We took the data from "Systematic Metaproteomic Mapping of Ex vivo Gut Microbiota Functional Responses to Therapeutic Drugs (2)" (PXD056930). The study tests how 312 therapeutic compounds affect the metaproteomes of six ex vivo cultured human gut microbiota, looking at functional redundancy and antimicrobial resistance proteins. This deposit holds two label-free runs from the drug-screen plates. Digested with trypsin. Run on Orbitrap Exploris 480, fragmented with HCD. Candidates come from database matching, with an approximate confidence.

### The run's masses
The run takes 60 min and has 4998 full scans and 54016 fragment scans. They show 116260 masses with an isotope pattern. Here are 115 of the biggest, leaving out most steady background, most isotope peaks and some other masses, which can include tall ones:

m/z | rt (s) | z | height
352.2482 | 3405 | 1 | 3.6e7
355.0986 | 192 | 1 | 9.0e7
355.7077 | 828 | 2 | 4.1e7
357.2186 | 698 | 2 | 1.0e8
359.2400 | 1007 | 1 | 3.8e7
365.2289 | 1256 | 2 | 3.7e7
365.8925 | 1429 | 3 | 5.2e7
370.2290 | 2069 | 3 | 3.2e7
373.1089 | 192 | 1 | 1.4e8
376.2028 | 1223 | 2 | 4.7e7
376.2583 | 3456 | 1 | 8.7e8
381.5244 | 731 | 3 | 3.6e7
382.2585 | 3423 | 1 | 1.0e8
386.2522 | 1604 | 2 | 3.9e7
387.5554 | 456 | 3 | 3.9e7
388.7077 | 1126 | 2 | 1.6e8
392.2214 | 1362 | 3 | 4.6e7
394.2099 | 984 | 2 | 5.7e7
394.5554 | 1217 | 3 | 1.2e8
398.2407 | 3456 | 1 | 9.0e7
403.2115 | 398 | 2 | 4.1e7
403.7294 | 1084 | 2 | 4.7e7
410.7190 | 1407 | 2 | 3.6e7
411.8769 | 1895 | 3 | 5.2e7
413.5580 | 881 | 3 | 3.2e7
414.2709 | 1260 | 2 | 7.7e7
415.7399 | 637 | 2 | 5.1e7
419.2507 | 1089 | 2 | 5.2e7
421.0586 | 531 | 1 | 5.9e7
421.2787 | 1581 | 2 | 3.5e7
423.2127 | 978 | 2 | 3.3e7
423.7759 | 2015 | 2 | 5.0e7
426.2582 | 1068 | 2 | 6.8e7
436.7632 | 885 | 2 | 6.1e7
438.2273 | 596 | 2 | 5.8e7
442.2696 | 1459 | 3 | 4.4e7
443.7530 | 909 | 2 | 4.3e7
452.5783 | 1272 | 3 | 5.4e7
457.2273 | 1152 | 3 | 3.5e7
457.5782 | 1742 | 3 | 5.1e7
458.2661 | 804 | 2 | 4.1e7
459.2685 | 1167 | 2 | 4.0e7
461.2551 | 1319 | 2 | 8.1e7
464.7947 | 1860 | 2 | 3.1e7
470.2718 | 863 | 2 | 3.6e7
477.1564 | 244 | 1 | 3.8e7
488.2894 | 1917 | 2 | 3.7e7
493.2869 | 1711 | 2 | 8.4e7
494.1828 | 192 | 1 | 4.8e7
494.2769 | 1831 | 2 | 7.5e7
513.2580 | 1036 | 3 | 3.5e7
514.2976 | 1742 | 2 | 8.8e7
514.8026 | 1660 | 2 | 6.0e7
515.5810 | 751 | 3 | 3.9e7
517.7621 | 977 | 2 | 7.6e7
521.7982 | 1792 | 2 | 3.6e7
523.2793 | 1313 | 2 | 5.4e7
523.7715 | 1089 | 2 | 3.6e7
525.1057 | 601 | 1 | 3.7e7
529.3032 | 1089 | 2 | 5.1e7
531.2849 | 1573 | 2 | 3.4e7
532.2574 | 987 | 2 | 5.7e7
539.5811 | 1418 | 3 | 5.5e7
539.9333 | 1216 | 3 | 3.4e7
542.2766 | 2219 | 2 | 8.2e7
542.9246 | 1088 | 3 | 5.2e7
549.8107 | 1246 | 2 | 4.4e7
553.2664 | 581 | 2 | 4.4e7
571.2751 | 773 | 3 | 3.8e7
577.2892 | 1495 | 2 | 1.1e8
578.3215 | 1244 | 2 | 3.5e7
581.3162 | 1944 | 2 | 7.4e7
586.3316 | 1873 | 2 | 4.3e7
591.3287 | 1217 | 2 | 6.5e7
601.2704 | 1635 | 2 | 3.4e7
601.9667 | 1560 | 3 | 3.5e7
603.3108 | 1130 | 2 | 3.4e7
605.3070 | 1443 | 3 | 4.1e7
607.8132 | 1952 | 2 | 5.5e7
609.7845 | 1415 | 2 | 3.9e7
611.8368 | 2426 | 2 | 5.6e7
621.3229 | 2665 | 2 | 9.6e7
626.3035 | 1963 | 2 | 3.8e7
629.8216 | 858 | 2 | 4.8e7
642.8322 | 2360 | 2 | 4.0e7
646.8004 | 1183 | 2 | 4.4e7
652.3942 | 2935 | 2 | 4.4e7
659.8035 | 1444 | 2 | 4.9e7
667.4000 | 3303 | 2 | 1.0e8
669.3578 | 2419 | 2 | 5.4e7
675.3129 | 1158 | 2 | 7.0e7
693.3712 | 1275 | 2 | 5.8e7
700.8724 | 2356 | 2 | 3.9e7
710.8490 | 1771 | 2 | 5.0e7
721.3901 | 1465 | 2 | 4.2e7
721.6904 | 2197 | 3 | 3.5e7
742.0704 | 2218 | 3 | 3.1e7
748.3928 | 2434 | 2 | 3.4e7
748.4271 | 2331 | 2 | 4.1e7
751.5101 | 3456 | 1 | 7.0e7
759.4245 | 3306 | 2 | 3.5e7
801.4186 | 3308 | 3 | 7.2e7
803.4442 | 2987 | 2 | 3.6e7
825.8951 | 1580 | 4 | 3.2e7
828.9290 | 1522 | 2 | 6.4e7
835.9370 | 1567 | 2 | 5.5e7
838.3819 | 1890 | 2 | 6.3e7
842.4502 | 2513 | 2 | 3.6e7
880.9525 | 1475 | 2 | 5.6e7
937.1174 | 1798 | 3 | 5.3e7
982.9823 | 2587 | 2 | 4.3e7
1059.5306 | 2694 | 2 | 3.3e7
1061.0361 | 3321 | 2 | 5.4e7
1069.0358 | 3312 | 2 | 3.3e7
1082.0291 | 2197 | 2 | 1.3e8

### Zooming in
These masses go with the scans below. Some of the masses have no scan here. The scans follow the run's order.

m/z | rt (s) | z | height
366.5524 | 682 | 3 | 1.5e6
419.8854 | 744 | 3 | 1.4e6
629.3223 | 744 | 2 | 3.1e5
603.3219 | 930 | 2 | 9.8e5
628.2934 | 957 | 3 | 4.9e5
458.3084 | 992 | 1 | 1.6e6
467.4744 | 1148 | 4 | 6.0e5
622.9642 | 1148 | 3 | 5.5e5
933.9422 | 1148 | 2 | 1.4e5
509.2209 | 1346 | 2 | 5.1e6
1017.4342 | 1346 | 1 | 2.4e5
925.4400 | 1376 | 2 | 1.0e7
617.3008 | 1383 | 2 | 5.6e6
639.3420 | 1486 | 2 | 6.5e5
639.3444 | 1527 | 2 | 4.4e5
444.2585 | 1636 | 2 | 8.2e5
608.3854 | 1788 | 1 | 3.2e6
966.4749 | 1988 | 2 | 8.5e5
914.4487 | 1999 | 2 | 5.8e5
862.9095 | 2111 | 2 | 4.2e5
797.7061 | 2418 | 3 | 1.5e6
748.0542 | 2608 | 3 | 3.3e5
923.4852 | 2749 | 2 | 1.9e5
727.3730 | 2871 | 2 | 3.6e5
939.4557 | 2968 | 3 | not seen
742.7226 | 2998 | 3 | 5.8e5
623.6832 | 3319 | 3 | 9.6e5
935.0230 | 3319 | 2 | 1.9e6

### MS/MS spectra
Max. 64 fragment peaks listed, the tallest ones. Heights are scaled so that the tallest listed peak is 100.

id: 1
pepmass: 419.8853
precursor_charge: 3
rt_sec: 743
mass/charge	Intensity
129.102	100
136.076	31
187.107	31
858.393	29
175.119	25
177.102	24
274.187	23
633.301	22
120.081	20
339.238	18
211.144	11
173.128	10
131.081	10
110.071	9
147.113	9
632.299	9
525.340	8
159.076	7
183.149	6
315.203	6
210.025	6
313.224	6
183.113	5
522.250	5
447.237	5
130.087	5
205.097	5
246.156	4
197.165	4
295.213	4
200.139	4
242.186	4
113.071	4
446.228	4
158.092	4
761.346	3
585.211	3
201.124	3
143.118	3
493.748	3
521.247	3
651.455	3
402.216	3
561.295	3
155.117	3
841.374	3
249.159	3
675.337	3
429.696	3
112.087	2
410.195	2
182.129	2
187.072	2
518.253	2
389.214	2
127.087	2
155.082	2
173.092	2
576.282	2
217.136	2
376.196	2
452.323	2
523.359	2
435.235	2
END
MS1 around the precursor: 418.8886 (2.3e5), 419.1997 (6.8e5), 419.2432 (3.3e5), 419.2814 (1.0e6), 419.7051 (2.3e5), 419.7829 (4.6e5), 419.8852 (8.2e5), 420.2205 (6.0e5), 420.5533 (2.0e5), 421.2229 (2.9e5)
Hits: {"ASIKPNEEDVR": "99%"}
Peak assignments:
imm R-NH3	112.087
a2	131.081
y1-NH3	158.092
b2	159.076
y1	175.119
b5^2	249.159
y2	274.187
internal-IKP	339.238
y3	389.214
y8^2	493.748
y4	518.253
internal-PNEED	585.211
y6	761.346
y7-NH3	841.374
y7	858.393

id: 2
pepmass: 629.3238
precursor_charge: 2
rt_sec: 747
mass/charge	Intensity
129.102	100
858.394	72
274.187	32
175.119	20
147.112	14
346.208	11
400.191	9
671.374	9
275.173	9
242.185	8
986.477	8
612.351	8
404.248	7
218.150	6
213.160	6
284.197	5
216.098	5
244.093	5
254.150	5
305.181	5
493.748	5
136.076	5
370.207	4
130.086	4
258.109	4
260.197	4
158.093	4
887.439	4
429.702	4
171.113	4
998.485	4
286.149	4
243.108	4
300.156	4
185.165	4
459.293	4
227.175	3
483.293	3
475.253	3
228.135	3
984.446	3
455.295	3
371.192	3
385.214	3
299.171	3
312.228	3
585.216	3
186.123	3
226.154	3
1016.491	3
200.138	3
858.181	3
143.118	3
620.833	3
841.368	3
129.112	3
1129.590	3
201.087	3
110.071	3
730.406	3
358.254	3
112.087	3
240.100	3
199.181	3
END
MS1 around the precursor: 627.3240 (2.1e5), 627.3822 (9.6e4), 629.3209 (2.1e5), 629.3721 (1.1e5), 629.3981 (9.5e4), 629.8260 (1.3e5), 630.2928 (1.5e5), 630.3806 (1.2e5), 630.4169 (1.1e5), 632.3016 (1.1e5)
The same neutral mass as scan 1, at another charge and at about the same time. Shared peaks include scan 1's y1, y2, y7 and y8^2.
Hits: {"ASIKPNEEDVR": "90%"}
Peak assignments:
imm R-NH3	112.087
imm R	129.112
y1-NH3	158.093
y1	175.119
b3-H2O	254.150
y2	274.187
y7^2	429.702
y8^2	493.748
internal-PNEED	585.216
y7-NH3	841.368
y7	858.394

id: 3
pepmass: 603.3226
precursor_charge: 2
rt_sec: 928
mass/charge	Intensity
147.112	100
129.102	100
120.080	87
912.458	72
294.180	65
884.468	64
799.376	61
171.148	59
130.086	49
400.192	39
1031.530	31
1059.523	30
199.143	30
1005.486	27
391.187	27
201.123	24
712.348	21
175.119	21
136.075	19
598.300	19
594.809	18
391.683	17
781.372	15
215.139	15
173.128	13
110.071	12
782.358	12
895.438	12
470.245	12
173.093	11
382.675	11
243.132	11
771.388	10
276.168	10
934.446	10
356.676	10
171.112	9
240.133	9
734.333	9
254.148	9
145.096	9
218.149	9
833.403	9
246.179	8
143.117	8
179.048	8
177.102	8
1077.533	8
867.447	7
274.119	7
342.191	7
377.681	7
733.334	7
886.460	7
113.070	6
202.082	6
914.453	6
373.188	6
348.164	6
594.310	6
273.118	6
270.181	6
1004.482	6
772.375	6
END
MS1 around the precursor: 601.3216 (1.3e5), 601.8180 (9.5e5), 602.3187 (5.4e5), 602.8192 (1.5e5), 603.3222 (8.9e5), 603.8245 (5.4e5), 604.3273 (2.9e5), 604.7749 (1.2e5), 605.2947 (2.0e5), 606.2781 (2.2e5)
Hits: {"RANQQNSLFK": "99%"}
Peak assignments:
imm F	120.080
y1-H2O	129.102
y1-NH3	130.086
y1	147.112
internal-SL-CO	173.128
internal-SL	201.123
internal-NS	202.082
y2-H2O	276.168
y2	294.180
b3	342.191
b6-NH3^2	348.164
b6^2	356.676
b7-H2O^2	391.187
b7-NH3^2	391.683
b7^2	400.192
b4	470.245
parent-H2O^2	594.310
parent-NH3^2	594.809
b5	598.300
b6	712.348
b7-H2O	781.372
b7-NH3	782.358
b7	799.376
a8	884.468
b8-NH3	895.438
b8	912.458
y9-H2O	1031.530
b9	1059.523

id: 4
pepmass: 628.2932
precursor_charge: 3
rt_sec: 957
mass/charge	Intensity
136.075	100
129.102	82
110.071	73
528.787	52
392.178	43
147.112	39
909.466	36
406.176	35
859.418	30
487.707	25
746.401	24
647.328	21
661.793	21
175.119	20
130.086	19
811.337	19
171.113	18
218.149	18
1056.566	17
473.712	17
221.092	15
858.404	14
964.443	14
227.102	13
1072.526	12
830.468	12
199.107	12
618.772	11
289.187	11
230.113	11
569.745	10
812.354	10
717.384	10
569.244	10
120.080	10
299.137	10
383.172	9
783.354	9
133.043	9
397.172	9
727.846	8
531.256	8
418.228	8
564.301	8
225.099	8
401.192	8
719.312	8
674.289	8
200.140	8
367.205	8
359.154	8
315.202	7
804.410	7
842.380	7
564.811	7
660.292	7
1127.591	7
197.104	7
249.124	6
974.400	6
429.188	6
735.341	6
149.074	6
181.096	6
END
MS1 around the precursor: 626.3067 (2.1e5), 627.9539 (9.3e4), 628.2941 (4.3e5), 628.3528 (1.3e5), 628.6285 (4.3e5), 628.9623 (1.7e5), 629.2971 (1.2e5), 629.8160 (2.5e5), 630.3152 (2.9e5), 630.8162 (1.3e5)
Hits: unassigned

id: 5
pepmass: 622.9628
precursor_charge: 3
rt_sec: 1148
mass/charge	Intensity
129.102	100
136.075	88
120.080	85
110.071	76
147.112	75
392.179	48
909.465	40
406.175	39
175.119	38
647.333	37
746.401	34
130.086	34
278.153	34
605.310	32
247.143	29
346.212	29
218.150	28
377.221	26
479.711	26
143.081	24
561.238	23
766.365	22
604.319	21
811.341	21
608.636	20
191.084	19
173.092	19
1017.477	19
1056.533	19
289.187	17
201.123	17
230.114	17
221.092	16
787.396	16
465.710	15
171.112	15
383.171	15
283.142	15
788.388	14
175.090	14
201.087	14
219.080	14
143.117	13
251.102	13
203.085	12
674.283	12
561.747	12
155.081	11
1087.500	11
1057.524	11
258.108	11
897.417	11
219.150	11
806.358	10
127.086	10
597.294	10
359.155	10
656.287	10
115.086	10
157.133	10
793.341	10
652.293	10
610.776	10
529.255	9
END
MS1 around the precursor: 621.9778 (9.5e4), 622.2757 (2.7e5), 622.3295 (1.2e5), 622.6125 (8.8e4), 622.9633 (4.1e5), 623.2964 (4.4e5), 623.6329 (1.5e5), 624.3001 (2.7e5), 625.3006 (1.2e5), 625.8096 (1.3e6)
Hits: {"YGAHGTSHFYVTQEAAK": "99%"}
Peak assignments:
imm H	110.071
internal-AA-CO	115.086
imm F	120.080
y1-H2O	129.102
y1-NH3	130.086
imm Y	136.075
internal-AA	143.081
y1	147.112
internal-EA-CO	173.092
internal-EA	201.087
y2-NH3	201.123
y2	218.150
b2	221.092
internal-TQ	230.114
internal-QE	258.108
y3	289.187
internal-TQE	359.155
b8^2	406.175
b9^2	479.711
y5-NH3	529.255
b10^2	561.238
y10^2	597.294
b11^2	610.776
y6	647.333
b12-H2O^2	652.293
b7	674.283
y7	746.401
y14^2	788.388
b8-H2O	793.341
b8	811.341
y8	909.465
y9	1056.533

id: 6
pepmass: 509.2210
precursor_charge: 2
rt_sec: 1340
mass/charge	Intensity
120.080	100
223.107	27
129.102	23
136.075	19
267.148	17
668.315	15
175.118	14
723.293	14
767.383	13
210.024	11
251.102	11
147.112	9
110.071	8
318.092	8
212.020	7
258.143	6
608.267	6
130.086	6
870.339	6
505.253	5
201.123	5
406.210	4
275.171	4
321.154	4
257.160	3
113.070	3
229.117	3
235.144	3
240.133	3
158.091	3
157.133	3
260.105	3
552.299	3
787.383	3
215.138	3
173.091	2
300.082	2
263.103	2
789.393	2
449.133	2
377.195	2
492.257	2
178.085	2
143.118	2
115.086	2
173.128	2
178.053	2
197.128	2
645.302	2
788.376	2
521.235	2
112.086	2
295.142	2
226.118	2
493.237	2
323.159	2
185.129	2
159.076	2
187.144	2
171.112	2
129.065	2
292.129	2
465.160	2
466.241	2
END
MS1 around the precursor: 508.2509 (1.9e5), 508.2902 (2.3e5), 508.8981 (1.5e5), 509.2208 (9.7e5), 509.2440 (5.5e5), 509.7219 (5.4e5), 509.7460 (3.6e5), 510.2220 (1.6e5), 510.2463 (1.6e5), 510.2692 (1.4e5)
Hits: {"FFDSDMQK": "99%"}
Peak assignments:
imm F	120.080
y1-H2O	129.102
y1-NH3	130.086
y1	147.112
y2-H2O	257.160
y2-NH3	258.143
a2	267.148
y2	275.171
b2	295.142
internal-DSD-H2O	300.082
internal-DSD	318.092
y3	406.210
internal-DSDM	449.133
internal-FDSD	465.160
y4	521.235
y5	608.267
y6	723.293

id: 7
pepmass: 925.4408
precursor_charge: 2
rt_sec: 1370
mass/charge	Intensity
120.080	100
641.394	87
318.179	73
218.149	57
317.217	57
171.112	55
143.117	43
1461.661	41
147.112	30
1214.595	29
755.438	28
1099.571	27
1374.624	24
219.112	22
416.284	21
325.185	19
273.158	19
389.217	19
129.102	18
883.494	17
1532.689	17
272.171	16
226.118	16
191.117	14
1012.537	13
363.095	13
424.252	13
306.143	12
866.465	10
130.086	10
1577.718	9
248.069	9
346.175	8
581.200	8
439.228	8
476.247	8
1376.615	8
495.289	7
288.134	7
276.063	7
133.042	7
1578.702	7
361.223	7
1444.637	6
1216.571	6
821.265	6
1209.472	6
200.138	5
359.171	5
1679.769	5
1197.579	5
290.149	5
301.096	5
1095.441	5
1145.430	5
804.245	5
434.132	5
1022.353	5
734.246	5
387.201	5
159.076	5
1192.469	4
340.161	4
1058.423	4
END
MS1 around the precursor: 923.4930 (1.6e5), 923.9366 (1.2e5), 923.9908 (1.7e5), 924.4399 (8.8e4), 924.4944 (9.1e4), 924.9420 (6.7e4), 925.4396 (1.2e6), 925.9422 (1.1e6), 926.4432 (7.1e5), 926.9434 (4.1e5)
Hits: {"AVFASC(+57.02)DSEQNPQVVAK": "99%"}
Peak assignments:
imm F	120.080
y1-H2O	129.102
y1-NH3	130.086
imm C(cam)	133.042
a2	143.117
y1	147.112
internal-AS	159.076
b2	171.112
internal-FA-CO	191.117
y2-H2O	200.138
y2	218.149
internal-FA	219.112
internal-PQ	226.118
internal-SC(+57.02)	248.069
internal-C(+57.02)D	276.063
internal-FAS-H2O	288.134
internal-FAS	306.143
y3	317.217
b3	318.179
internal-PQV	325.185
internal-QNP	340.161
a4	361.223
internal-SC(+57.02)D	363.095
b4	389.217
y4	416.284
internal-PQVV	424.252
internal-ASC(+57.02)D	434.132
internal-NPQV	439.228
b5	476.247
internal-PQVVA	495.289
y6	641.394
y7	755.438
y8-NH3	866.465
y8	883.494
y9	1012.537
b10	1095.441
y10	1099.571
b11	1209.472
y11	1214.595
y12	1374.624
y13-NH3	1444.637
y13	1461.661
y14	1532.689
y15	1679.769

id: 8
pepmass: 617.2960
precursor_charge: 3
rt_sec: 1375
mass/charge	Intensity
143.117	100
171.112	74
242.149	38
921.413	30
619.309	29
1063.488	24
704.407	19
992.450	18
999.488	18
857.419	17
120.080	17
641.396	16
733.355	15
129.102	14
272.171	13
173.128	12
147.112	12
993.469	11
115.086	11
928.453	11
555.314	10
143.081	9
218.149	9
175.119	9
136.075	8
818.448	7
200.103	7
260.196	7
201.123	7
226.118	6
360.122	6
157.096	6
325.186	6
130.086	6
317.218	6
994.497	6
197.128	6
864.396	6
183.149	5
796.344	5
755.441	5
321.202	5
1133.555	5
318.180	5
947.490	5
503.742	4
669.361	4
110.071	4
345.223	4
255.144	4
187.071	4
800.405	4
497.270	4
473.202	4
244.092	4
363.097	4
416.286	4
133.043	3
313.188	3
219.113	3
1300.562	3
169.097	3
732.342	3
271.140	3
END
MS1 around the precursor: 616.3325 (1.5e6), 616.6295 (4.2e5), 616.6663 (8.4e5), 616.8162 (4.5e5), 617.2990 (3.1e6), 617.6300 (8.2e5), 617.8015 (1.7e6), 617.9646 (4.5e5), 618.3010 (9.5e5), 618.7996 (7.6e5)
The same neutral mass as scan 7, at another charge and at about the same time. The peaks in common include scan 7's b2, b3, y1, y2, y3, y4, y6 and y7.
Hits: {"AVFASC(+57.02)DSEQNPQVVAK": "99%"}
Peak assignments:
imm F	120.080
y1-H2O	129.102
y1-NH3	130.086
imm C(cam)	133.043
a2	143.117
y1	147.112
b2	171.112
y2-NH3	201.123
y2	218.149
y3	317.218
b3	318.180
y6^2	321.202
internal-PQV	325.186
internal-SC(+57.02)D	363.097
y4	416.286
y6	641.396
y7	755.441
Probable co-eluting peptide: AVAAGMNPM(+15.99)DLK/2 at m/z 617.30, with b3 242.149, y2 260.196, b4 313.188, y5 619.309, y6 733.355, y7 864.396, y8 921.413, y9 992.450, y10 1063.488

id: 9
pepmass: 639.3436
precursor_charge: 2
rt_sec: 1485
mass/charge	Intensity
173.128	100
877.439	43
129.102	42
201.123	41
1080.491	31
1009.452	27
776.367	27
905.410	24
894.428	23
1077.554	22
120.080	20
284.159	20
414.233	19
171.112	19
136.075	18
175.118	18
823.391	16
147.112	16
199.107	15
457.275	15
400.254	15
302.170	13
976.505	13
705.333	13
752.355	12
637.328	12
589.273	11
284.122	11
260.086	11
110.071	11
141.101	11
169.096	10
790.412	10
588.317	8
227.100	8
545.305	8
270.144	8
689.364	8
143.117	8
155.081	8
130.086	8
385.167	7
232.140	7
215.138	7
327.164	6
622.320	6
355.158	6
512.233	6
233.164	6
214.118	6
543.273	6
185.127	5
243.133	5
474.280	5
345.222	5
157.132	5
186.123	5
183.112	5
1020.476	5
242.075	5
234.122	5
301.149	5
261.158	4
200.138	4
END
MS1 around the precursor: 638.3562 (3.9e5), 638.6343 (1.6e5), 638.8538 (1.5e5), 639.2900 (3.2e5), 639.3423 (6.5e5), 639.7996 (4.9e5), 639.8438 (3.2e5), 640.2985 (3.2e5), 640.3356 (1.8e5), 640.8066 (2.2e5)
Hits: {"SITVSTTMGPGVK": "99%"}
Peak assignments:
y1-H2O	129.102
y1-NH3	130.086
y1	147.112
a2	173.128
b2-H2O	183.112
b2	201.123
b3-H2O	284.159
b3	302.170
y4	400.254
y5	457.275
y6	588.317
y7	689.364
y8	790.412
y9	877.439
y10	976.505
y11	1077.554
Probable co-eluting peptide: TPADAADELYGR/2 at m/z 639.80, with y1 175.118, b2 199.107, y2 232.140, b3 270.144, b4 385.167, y5 637.328, y6 752.355, y7 823.391, y8 894.428, y9 1009.452, y10 1080.491

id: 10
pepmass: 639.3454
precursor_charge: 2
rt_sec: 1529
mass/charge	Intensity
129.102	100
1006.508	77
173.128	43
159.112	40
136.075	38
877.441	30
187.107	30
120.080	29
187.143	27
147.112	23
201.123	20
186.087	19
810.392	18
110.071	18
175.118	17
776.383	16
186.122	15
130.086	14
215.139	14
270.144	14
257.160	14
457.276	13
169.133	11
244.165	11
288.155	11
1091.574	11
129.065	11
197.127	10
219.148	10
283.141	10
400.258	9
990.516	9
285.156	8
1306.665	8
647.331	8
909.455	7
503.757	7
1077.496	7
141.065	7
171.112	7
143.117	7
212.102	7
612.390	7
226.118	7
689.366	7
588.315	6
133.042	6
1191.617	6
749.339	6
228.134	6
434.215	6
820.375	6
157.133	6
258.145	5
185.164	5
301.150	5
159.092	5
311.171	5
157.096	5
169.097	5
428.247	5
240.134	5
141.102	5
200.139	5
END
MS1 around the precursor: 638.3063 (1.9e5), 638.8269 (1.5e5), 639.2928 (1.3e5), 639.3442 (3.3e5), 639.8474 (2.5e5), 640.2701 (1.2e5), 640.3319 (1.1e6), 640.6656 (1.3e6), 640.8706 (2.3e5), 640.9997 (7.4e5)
The same precursor as scan 9. Recurring here: that scan's b2, y1, y4, y5, y6, y7 and y9.
Hits: {"SITVSTTMGPGVK": "98%"}
Peak assignments:
y1-H2O	129.102
y1-NH3	130.086
y1	147.112
a2	173.128
b2	201.123
y4	400.258
y5	457.276
y6	588.315
y7	689.366
y9	877.441

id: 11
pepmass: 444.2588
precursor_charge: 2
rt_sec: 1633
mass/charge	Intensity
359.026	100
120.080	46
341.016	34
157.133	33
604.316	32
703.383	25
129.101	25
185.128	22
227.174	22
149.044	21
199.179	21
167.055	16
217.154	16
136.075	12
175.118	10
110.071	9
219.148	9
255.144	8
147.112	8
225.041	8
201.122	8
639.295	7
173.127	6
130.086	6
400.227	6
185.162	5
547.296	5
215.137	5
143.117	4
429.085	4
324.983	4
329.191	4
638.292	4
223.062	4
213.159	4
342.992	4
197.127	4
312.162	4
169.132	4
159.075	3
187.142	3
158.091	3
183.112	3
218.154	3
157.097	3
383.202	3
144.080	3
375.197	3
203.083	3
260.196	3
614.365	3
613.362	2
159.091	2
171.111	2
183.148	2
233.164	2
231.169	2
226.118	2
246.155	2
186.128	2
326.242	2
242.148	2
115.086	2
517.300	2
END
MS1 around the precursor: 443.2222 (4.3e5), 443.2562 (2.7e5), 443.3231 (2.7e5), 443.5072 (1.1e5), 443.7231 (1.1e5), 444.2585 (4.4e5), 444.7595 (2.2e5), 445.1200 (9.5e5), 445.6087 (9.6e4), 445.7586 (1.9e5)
Hits: {"ALVGFAGPR": "99%"}
Peak assignments:
imm F	120.080
a2	157.133
y1-NH3	158.091
y1	175.118
b2	185.128
internal-AGP	226.118
y2-NH3	255.144
y3-NH3	312.162
y3	329.191
internal-VGFA	375.197
y4-NH3	383.202
y4	400.227
y5	547.296
y6	604.316
y7	703.383

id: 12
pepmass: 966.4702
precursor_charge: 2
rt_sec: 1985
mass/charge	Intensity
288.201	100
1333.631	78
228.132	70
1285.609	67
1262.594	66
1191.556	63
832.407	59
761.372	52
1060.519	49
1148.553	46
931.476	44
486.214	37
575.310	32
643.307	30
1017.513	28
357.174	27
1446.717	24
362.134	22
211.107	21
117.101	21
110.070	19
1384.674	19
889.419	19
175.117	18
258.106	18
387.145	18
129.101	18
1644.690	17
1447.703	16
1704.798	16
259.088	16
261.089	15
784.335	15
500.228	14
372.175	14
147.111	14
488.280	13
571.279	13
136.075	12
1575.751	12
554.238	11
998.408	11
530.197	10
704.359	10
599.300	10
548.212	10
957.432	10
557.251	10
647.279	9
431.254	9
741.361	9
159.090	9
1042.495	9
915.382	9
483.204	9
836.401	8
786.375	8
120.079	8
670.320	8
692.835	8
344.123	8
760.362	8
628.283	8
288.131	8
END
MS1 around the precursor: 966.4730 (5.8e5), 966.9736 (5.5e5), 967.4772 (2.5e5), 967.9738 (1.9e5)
Hits: {"VQEEIAAMEVAGESGGGAVK": "99%"}
Peak assignments:
y1-H2O	129.101
y1	147.111
b2-NH3	211.107
b2	228.132
internal-QE	258.106
internal-EE	259.088
b3	357.174
internal-EEI	372.175
internal-QEE	387.145
y5	431.254
b4	486.214
y6	488.280
internal-QEEI	500.228
y7	575.310
b5	599.300
y9	761.372
y10	832.407
y11	931.476
y12	1060.519
y13	1191.556
y14	1262.594
y15	1333.631
y16	1446.717
y17	1575.751
y18	1704.798
Probable co-eluting peptide: METWVHMKEEEVDLR/2 at m/z 966.45, with y1 175.117, b2 261.089, y2 288.201, b3 362.134, b4 548.212, b5 647.279, b6 784.335, y7 889.419, b7 915.382, y8 1017.513, y9 1148.553, y10 1285.609, y11 1384.674, b13 1644.690

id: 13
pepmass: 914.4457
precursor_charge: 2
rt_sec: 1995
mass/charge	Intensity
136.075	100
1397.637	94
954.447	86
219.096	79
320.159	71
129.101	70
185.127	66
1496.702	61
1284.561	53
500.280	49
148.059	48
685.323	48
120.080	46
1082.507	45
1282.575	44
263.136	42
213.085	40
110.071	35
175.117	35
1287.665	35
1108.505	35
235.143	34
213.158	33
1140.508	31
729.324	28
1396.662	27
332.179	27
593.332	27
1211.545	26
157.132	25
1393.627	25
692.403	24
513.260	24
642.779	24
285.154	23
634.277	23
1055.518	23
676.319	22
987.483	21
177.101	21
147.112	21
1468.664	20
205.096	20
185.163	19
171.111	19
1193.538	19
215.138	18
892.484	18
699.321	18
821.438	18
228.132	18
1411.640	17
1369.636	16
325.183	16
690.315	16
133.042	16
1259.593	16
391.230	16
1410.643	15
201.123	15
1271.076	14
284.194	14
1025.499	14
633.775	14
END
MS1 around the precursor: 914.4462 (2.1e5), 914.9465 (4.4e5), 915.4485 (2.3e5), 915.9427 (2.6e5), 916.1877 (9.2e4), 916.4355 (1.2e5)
Hits: {"GFATTNHPGATGDGLVLAE": "90%"}
Peak assignments:
imm H	110.071
imm F	120.080
y1	148.059
a2	177.101
b2	205.096
y2	219.096
internal-VLA	284.194
internal-FAT	320.159
y3	332.179
b14-H2O^2	633.775
b14^2	642.779
b15-H2O^2	690.315
b15^2	699.321
b7	729.324
b10	954.447
b14	1284.561
a15	1369.636
b15	1397.637
b16	1496.702

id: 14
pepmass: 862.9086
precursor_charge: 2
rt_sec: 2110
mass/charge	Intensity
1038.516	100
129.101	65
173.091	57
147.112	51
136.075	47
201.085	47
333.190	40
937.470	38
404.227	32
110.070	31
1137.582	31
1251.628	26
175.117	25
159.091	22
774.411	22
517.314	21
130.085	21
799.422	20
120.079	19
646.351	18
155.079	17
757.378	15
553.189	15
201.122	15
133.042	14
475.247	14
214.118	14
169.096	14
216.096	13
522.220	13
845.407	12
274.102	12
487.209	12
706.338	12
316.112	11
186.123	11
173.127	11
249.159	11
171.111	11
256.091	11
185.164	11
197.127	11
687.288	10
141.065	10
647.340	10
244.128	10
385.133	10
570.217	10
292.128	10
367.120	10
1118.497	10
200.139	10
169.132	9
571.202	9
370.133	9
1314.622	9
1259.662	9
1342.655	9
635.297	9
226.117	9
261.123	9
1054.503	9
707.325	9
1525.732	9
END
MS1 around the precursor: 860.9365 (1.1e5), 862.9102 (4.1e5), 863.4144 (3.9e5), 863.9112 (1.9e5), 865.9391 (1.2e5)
Hits: {"AEDGTNVTYQELAWK": "99%"}
Peak assignments:
y1-H2O	129.101
y1-NH3	130.085
imm Y	136.075
y1	147.112
imm W	159.091
a2	173.091
internal-VT-CO	173.127
internal-NV-CO	186.123
b2	201.085
internal-VT	201.122
internal-NV	214.118
internal-TN	216.096
internal-DGT-H2O	256.091
internal-DGT	274.102
internal-YQ	292.128
b3	316.112
y2	333.190
y3	404.227
y4	517.314
y5	646.351
b7	687.288
y6-NH3	757.378
y6	774.411
y7	937.470
y8	1038.516
y9	1137.582
y10	1251.628

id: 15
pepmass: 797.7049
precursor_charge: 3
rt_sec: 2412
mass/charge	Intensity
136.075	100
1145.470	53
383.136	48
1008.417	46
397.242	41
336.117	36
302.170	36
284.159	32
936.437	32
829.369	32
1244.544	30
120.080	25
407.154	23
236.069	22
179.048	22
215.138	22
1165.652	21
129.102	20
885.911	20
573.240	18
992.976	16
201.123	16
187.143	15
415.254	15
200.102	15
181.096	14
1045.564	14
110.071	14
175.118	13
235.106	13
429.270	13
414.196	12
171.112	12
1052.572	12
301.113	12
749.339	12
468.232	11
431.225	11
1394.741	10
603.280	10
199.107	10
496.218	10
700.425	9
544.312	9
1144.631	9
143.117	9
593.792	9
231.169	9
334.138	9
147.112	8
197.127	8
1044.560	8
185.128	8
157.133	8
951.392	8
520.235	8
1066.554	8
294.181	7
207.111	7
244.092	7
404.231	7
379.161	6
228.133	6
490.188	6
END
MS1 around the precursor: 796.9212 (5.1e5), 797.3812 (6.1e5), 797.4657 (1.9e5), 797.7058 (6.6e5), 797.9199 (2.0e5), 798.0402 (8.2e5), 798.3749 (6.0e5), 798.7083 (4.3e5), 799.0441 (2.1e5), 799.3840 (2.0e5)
Hits: {"GDYALTIGENIVHGSDSEESAAR": "99%"}
Peak assignments:
imm H	110.071
imm Y	136.075
internal-IG-CO	143.117
internal-AL-CO	157.133
internal-IG	171.112
y1	175.118
internal-AL	185.128
internal-LT-CO	187.143
internal-LT-H2O	197.127
internal-YA-CO	207.111
internal-LT	215.138
internal-NI	228.133
internal-YA	235.106
internal-EN	244.092
internal-GEN	301.113
b3	336.117
a4	379.161
b4	407.154
internal-IGEN	414.196
b5	520.235
y11^2	573.240
y7	749.339
y16^2	829.369
y17^2	885.911
y18^2	936.437
y9	951.392
y19^2	992.976
y10	1008.417
y11	1145.470
y12	1244.544

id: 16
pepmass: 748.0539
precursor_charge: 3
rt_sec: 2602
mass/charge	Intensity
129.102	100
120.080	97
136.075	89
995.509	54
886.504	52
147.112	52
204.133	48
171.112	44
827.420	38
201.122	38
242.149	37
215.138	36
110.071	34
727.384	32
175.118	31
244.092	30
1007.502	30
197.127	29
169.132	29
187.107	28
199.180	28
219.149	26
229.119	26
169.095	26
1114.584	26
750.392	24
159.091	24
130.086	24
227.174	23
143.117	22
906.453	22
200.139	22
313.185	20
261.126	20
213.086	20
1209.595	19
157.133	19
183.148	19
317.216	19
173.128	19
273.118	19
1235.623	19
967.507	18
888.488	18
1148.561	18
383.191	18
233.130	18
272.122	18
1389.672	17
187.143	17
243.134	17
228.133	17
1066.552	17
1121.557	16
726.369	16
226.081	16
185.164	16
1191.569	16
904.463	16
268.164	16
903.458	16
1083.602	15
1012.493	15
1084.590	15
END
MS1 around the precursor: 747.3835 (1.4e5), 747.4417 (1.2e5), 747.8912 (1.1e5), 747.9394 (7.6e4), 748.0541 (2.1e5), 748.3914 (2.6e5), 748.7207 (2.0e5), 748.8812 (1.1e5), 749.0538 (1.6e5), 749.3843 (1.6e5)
Hits: {"LTRPEETPAVDM(+15.99)PMEVLLGK": "98%"}
Peak assignments:
y1-H2O	129.102
y1-NH3	130.086
y1	147.112
y2-NH3	187.107
a2	187.143
b2-H2O	197.127
y2	204.133
b2	215.138
internal-PAV	268.164
y3	317.216
internal-PAVD	383.191
b6	726.369
b7	827.420
y8	886.504
b8-H2O	906.453
b9	995.509
y10	1148.561
b11	1209.595

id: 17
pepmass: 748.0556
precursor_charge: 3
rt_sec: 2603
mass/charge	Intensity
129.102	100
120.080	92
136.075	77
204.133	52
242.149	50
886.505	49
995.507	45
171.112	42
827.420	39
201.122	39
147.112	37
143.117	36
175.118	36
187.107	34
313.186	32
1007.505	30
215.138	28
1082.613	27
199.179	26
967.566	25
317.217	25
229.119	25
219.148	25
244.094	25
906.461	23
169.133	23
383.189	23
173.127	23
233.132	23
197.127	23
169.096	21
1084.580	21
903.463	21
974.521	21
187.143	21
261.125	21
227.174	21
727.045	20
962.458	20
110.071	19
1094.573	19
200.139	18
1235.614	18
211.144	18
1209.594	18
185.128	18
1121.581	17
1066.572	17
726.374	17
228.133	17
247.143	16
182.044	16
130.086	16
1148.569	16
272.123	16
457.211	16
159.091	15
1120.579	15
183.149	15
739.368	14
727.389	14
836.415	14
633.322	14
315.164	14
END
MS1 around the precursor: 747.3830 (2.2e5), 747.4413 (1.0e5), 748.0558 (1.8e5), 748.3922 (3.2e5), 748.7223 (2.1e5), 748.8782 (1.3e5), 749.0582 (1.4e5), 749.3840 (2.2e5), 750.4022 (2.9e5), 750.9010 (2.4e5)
The same precursor as scan 16 and at about the same time. Recurring here: that scan's b7, b9, b11, y1, y2, y3, y8 and y10.
Hits: {"LTRPEETPAVDM(+15.99)PMEVLLGK": "98%"}
Peak assignments:
y1-H2O	129.102
y1-NH3	130.086
y1	147.112
y2-NH3	187.107
a2	187.143
b2-H2O	197.127
y2	204.133
b2	215.138
y3	317.217
internal-PAVD	383.189
internal-PMEV	457.211
b6	726.374
b7	827.420
y8	886.505
b8-H2O	906.461
b9	995.507
b10	1094.573
y10	1148.569
b11	1209.594

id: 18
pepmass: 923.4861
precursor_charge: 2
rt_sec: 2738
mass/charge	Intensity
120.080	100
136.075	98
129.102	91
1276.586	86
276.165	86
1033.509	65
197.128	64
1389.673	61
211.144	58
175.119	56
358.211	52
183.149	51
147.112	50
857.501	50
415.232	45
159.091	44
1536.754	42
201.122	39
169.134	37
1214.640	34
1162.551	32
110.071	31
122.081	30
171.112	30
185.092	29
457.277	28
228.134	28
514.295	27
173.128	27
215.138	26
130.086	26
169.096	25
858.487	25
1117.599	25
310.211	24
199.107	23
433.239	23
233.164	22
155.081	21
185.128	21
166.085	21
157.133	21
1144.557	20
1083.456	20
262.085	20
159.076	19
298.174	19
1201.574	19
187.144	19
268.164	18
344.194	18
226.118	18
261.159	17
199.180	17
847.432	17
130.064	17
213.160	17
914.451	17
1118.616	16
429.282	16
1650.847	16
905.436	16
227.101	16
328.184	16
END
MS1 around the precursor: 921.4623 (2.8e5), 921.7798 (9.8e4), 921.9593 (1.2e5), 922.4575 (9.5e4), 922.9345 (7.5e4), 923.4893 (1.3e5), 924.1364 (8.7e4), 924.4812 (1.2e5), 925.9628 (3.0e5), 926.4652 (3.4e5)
Hits: {"VPLFINEGETIEIDTR": "99%"}
Peak assignments:
imm F	120.080
a2	169.134
y1	175.119
b2	197.128
y2	276.165
b3	310.211
internal-PLF	358.211
a4	429.282
b4	457.277
y9	1033.509
y10-H2O	1144.557
y10	1162.551
y11	1276.586
y12	1389.673
y13	1536.754

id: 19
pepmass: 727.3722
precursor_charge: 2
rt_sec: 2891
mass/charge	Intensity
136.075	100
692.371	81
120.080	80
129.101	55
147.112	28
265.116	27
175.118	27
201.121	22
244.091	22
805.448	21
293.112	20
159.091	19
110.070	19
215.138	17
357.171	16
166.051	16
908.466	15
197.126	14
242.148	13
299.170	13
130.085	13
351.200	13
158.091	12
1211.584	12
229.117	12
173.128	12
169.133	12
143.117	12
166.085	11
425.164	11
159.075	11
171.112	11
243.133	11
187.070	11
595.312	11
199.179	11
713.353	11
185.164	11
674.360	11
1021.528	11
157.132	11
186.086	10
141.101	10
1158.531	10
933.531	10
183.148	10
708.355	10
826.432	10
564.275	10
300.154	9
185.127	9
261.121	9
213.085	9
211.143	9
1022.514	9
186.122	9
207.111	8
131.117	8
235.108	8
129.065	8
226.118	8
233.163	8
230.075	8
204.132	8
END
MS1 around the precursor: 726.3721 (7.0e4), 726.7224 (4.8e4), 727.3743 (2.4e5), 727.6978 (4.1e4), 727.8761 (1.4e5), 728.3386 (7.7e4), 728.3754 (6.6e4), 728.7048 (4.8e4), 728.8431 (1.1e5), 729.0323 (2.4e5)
Hits: {"YEDQILPPFFGK": "99%"}
Peak assignments:
imm F	120.080
y1-H2O	129.101
y1-NH3	130.085
imm Y	136.075
y1	147.112
y2-H2O	186.122
y2	204.132
a2	265.116
b2	293.112
y3	351.200
internal-DQI	357.171
y5	595.312
y6	692.371
y7	805.448

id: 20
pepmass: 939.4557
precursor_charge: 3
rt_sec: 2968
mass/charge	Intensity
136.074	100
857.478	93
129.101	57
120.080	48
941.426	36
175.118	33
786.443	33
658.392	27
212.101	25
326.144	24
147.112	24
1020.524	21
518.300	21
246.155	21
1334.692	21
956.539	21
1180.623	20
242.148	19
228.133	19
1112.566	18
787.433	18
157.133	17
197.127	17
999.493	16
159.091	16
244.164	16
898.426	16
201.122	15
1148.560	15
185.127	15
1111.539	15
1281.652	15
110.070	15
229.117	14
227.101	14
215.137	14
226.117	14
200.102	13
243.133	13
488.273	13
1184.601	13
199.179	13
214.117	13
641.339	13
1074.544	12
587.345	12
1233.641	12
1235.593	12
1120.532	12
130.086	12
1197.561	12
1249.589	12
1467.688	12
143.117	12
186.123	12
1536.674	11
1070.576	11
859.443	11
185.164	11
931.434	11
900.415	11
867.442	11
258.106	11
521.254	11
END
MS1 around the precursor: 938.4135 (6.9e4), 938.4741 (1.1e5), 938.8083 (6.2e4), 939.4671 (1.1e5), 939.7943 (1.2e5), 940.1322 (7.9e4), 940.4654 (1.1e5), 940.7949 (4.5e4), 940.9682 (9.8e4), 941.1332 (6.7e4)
Hits: {"ASYTMEFLKYDDAPNNVAQAVIEAR": "90%"}
Peak assignments:
imm F	120.080
imm Y	136.074
y1	175.118
y2	246.155
internal-PNN	326.144
y4	488.273
y5	587.345
y12^2	641.339
y6	658.392
y7	786.443
y8	857.478
y9	956.539
y10	1070.576
y21^2	1197.561
y13-H2O	1334.692

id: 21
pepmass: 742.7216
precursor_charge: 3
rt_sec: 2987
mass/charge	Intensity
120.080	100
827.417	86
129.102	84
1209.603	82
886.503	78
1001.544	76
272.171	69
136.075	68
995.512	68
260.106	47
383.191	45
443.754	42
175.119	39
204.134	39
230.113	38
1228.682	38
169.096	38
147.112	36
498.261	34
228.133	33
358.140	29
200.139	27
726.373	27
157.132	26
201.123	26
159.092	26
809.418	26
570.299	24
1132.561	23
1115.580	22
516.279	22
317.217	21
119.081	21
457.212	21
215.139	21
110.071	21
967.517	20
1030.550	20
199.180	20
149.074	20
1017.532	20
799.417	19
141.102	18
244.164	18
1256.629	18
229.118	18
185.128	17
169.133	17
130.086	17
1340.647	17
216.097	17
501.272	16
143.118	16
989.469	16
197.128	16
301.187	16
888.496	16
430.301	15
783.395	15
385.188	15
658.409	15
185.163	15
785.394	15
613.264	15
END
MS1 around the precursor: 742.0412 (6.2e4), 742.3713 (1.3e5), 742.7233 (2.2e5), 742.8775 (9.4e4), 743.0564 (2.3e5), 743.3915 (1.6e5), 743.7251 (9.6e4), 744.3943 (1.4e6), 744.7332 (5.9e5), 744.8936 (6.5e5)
Against scan 16, this peptide measures about 16.00 Da lighter. The peaks in common include that scan's b6, b7, b9, b11, y1, y2, y3 and y8. Shifted by that mass: scan 16's y10 to 1132.561.
Hits: {"LTRPEETPAVDMPMEVLLGK": "99%"}
Peak assignments:
y1-H2O	129.102
y1-NH3	130.086
y1	147.112
b2-H2O	197.128
y2	204.134
b2	215.139
y3	317.217
internal-PME	358.140
internal-PAVD	383.191
y4	430.301
y8^2	443.754
internal-PMEV	457.212
b9^2	498.261
y6	658.409
b6	726.373
b7-H2O	809.418
b7	827.417
y8	886.503
a9	967.517
b9	995.512
y9	1017.532
y10	1132.561
b11	1209.603
b12	1340.647

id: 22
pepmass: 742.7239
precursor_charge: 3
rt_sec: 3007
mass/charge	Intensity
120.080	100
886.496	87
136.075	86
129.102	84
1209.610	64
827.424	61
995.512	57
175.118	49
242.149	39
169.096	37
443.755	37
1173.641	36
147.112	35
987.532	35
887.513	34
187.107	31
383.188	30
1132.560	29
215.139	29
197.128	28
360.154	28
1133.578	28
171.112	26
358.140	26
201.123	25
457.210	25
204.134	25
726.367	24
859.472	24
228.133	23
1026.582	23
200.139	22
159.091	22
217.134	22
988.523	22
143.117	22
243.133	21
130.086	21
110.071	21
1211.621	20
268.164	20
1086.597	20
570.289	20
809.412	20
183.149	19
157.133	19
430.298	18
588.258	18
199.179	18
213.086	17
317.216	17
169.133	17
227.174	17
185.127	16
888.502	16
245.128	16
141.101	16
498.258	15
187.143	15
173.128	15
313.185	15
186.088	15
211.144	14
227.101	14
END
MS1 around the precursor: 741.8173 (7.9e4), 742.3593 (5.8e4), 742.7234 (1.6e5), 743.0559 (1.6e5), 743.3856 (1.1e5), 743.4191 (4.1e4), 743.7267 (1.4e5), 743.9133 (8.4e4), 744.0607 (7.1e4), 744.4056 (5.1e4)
Same precursor as scan 21 and at about the same time. Shared peaks include scan 21's b11, y1, y2, y3, y4, y8, y8^2 and y10.
Hits: {"LTRPEETPAVDMPMEVLLGK": "99%"}
Peak assignments:
y1-H2O	129.102
y1-NH3	130.086
y1	147.112
y2-NH3	187.107
a2	187.143
b2-H2O	197.128
y2	204.134
b2	215.139
internal-PAV	268.164
y3	317.216
internal-PME	358.140
internal-MEV	360.154
internal-PAVD	383.188
y4	430.298
y8^2	443.755
internal-PMEV	457.210
b9^2	498.258
internal-PMEVL	570.289
b6	726.367
b7-H2O	809.412
b7	827.424
y8	886.496
b9	995.512
y10	1132.560
b11	1209.610

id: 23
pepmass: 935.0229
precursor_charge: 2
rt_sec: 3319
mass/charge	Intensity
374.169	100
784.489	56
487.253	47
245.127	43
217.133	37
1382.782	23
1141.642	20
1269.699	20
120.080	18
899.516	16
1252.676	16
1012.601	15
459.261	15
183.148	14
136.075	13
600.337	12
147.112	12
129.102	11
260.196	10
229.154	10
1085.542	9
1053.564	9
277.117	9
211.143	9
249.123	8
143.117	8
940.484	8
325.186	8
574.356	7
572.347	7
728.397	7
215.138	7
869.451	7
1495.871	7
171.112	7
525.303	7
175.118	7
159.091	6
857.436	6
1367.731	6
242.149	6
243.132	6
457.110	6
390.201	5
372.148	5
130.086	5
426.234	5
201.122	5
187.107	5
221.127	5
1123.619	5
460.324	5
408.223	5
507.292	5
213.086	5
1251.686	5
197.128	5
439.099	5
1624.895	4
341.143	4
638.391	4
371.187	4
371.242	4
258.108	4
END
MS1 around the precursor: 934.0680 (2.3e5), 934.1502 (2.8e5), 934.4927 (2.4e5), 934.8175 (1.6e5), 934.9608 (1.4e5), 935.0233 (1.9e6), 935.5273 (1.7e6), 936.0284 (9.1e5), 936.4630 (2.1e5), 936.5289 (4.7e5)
Hits: {"PFEILQELDPLNTVIK": "99%"}
Peak assignments:
imm F	120.080
y1-H2O	129.102
y1-NH3	130.086
y1	147.112
internal-PL-CO	183.148
internal-TV	201.122
internal-PL	211.143
internal-DP	213.086
internal-EI-CO	215.138
a2	217.133
internal-LQ	242.149
internal-EI	243.132
b2	245.127
internal-FE-CO	249.123
internal-QE	258.108
y2	260.196
internal-FE	277.117
internal-PLN	325.186
b3	374.169
internal-FEI	390.201
internal-PLNT	426.234
a4	459.261
b4	487.253
internal-PLNTV	525.303
y5	574.356
b5	600.337
b6	728.397
y7	784.489
b7	857.436
y8	899.516
y9	1012.601
b9	1085.542
y10	1141.642
y11-H2O	1251.686
y11-NH3	1252.676
y11	1269.699
y12	1382.782
y13	1495.871
y14	1624.895

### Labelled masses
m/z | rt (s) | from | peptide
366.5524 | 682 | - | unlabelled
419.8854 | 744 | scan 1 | ASIKPNEEDVR
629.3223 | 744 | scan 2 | ASIKPNEEDVR
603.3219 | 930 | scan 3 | RANQQNSLFK
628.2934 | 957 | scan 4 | unlabelled
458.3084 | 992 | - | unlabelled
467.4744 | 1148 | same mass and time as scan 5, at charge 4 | YGAHGTSHFYVTQEAAK
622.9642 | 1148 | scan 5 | YGAHGTSHFYVTQEAAK
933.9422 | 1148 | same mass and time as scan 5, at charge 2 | YGAHGTSHFYVTQEAAK
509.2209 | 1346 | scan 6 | FFDSDMQK
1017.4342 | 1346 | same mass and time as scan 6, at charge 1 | FFDSDMQK
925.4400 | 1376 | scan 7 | AVFASC(+57.02)DSEQNPQVVAK
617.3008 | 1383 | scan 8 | AVFASC(+57.02)DSEQNPQVVAK
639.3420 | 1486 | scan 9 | SITVSTTMGPGVK
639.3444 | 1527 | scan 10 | SITVSTTMGPGVK
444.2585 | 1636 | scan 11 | ALVGFAGPR
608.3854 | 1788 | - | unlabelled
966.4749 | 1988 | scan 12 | VQEEIAAMEVAGESGGGAVK
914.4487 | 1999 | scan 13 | GFATTNHPGATGDGLVLAE
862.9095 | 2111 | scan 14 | AEDGTNVTYQELAWK
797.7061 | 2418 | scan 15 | GDYALTIGENIVHGSDSEESAAR
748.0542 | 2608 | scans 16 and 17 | LTRPEETPAVDM(+15.99)PMEVLLGK
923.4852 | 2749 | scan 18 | VPLFINEGETIEIDTR
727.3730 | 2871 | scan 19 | YEDQILPPFFGK
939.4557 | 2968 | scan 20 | ASYTMEFLKYDDAPNNVAQAVIEAR
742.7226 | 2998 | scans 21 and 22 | LTRPEETPAVDMPMEVLLGK
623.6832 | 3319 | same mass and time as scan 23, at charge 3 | PFEILQELDPLNTVIK
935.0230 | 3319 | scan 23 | PFEILQELDPLNTVIK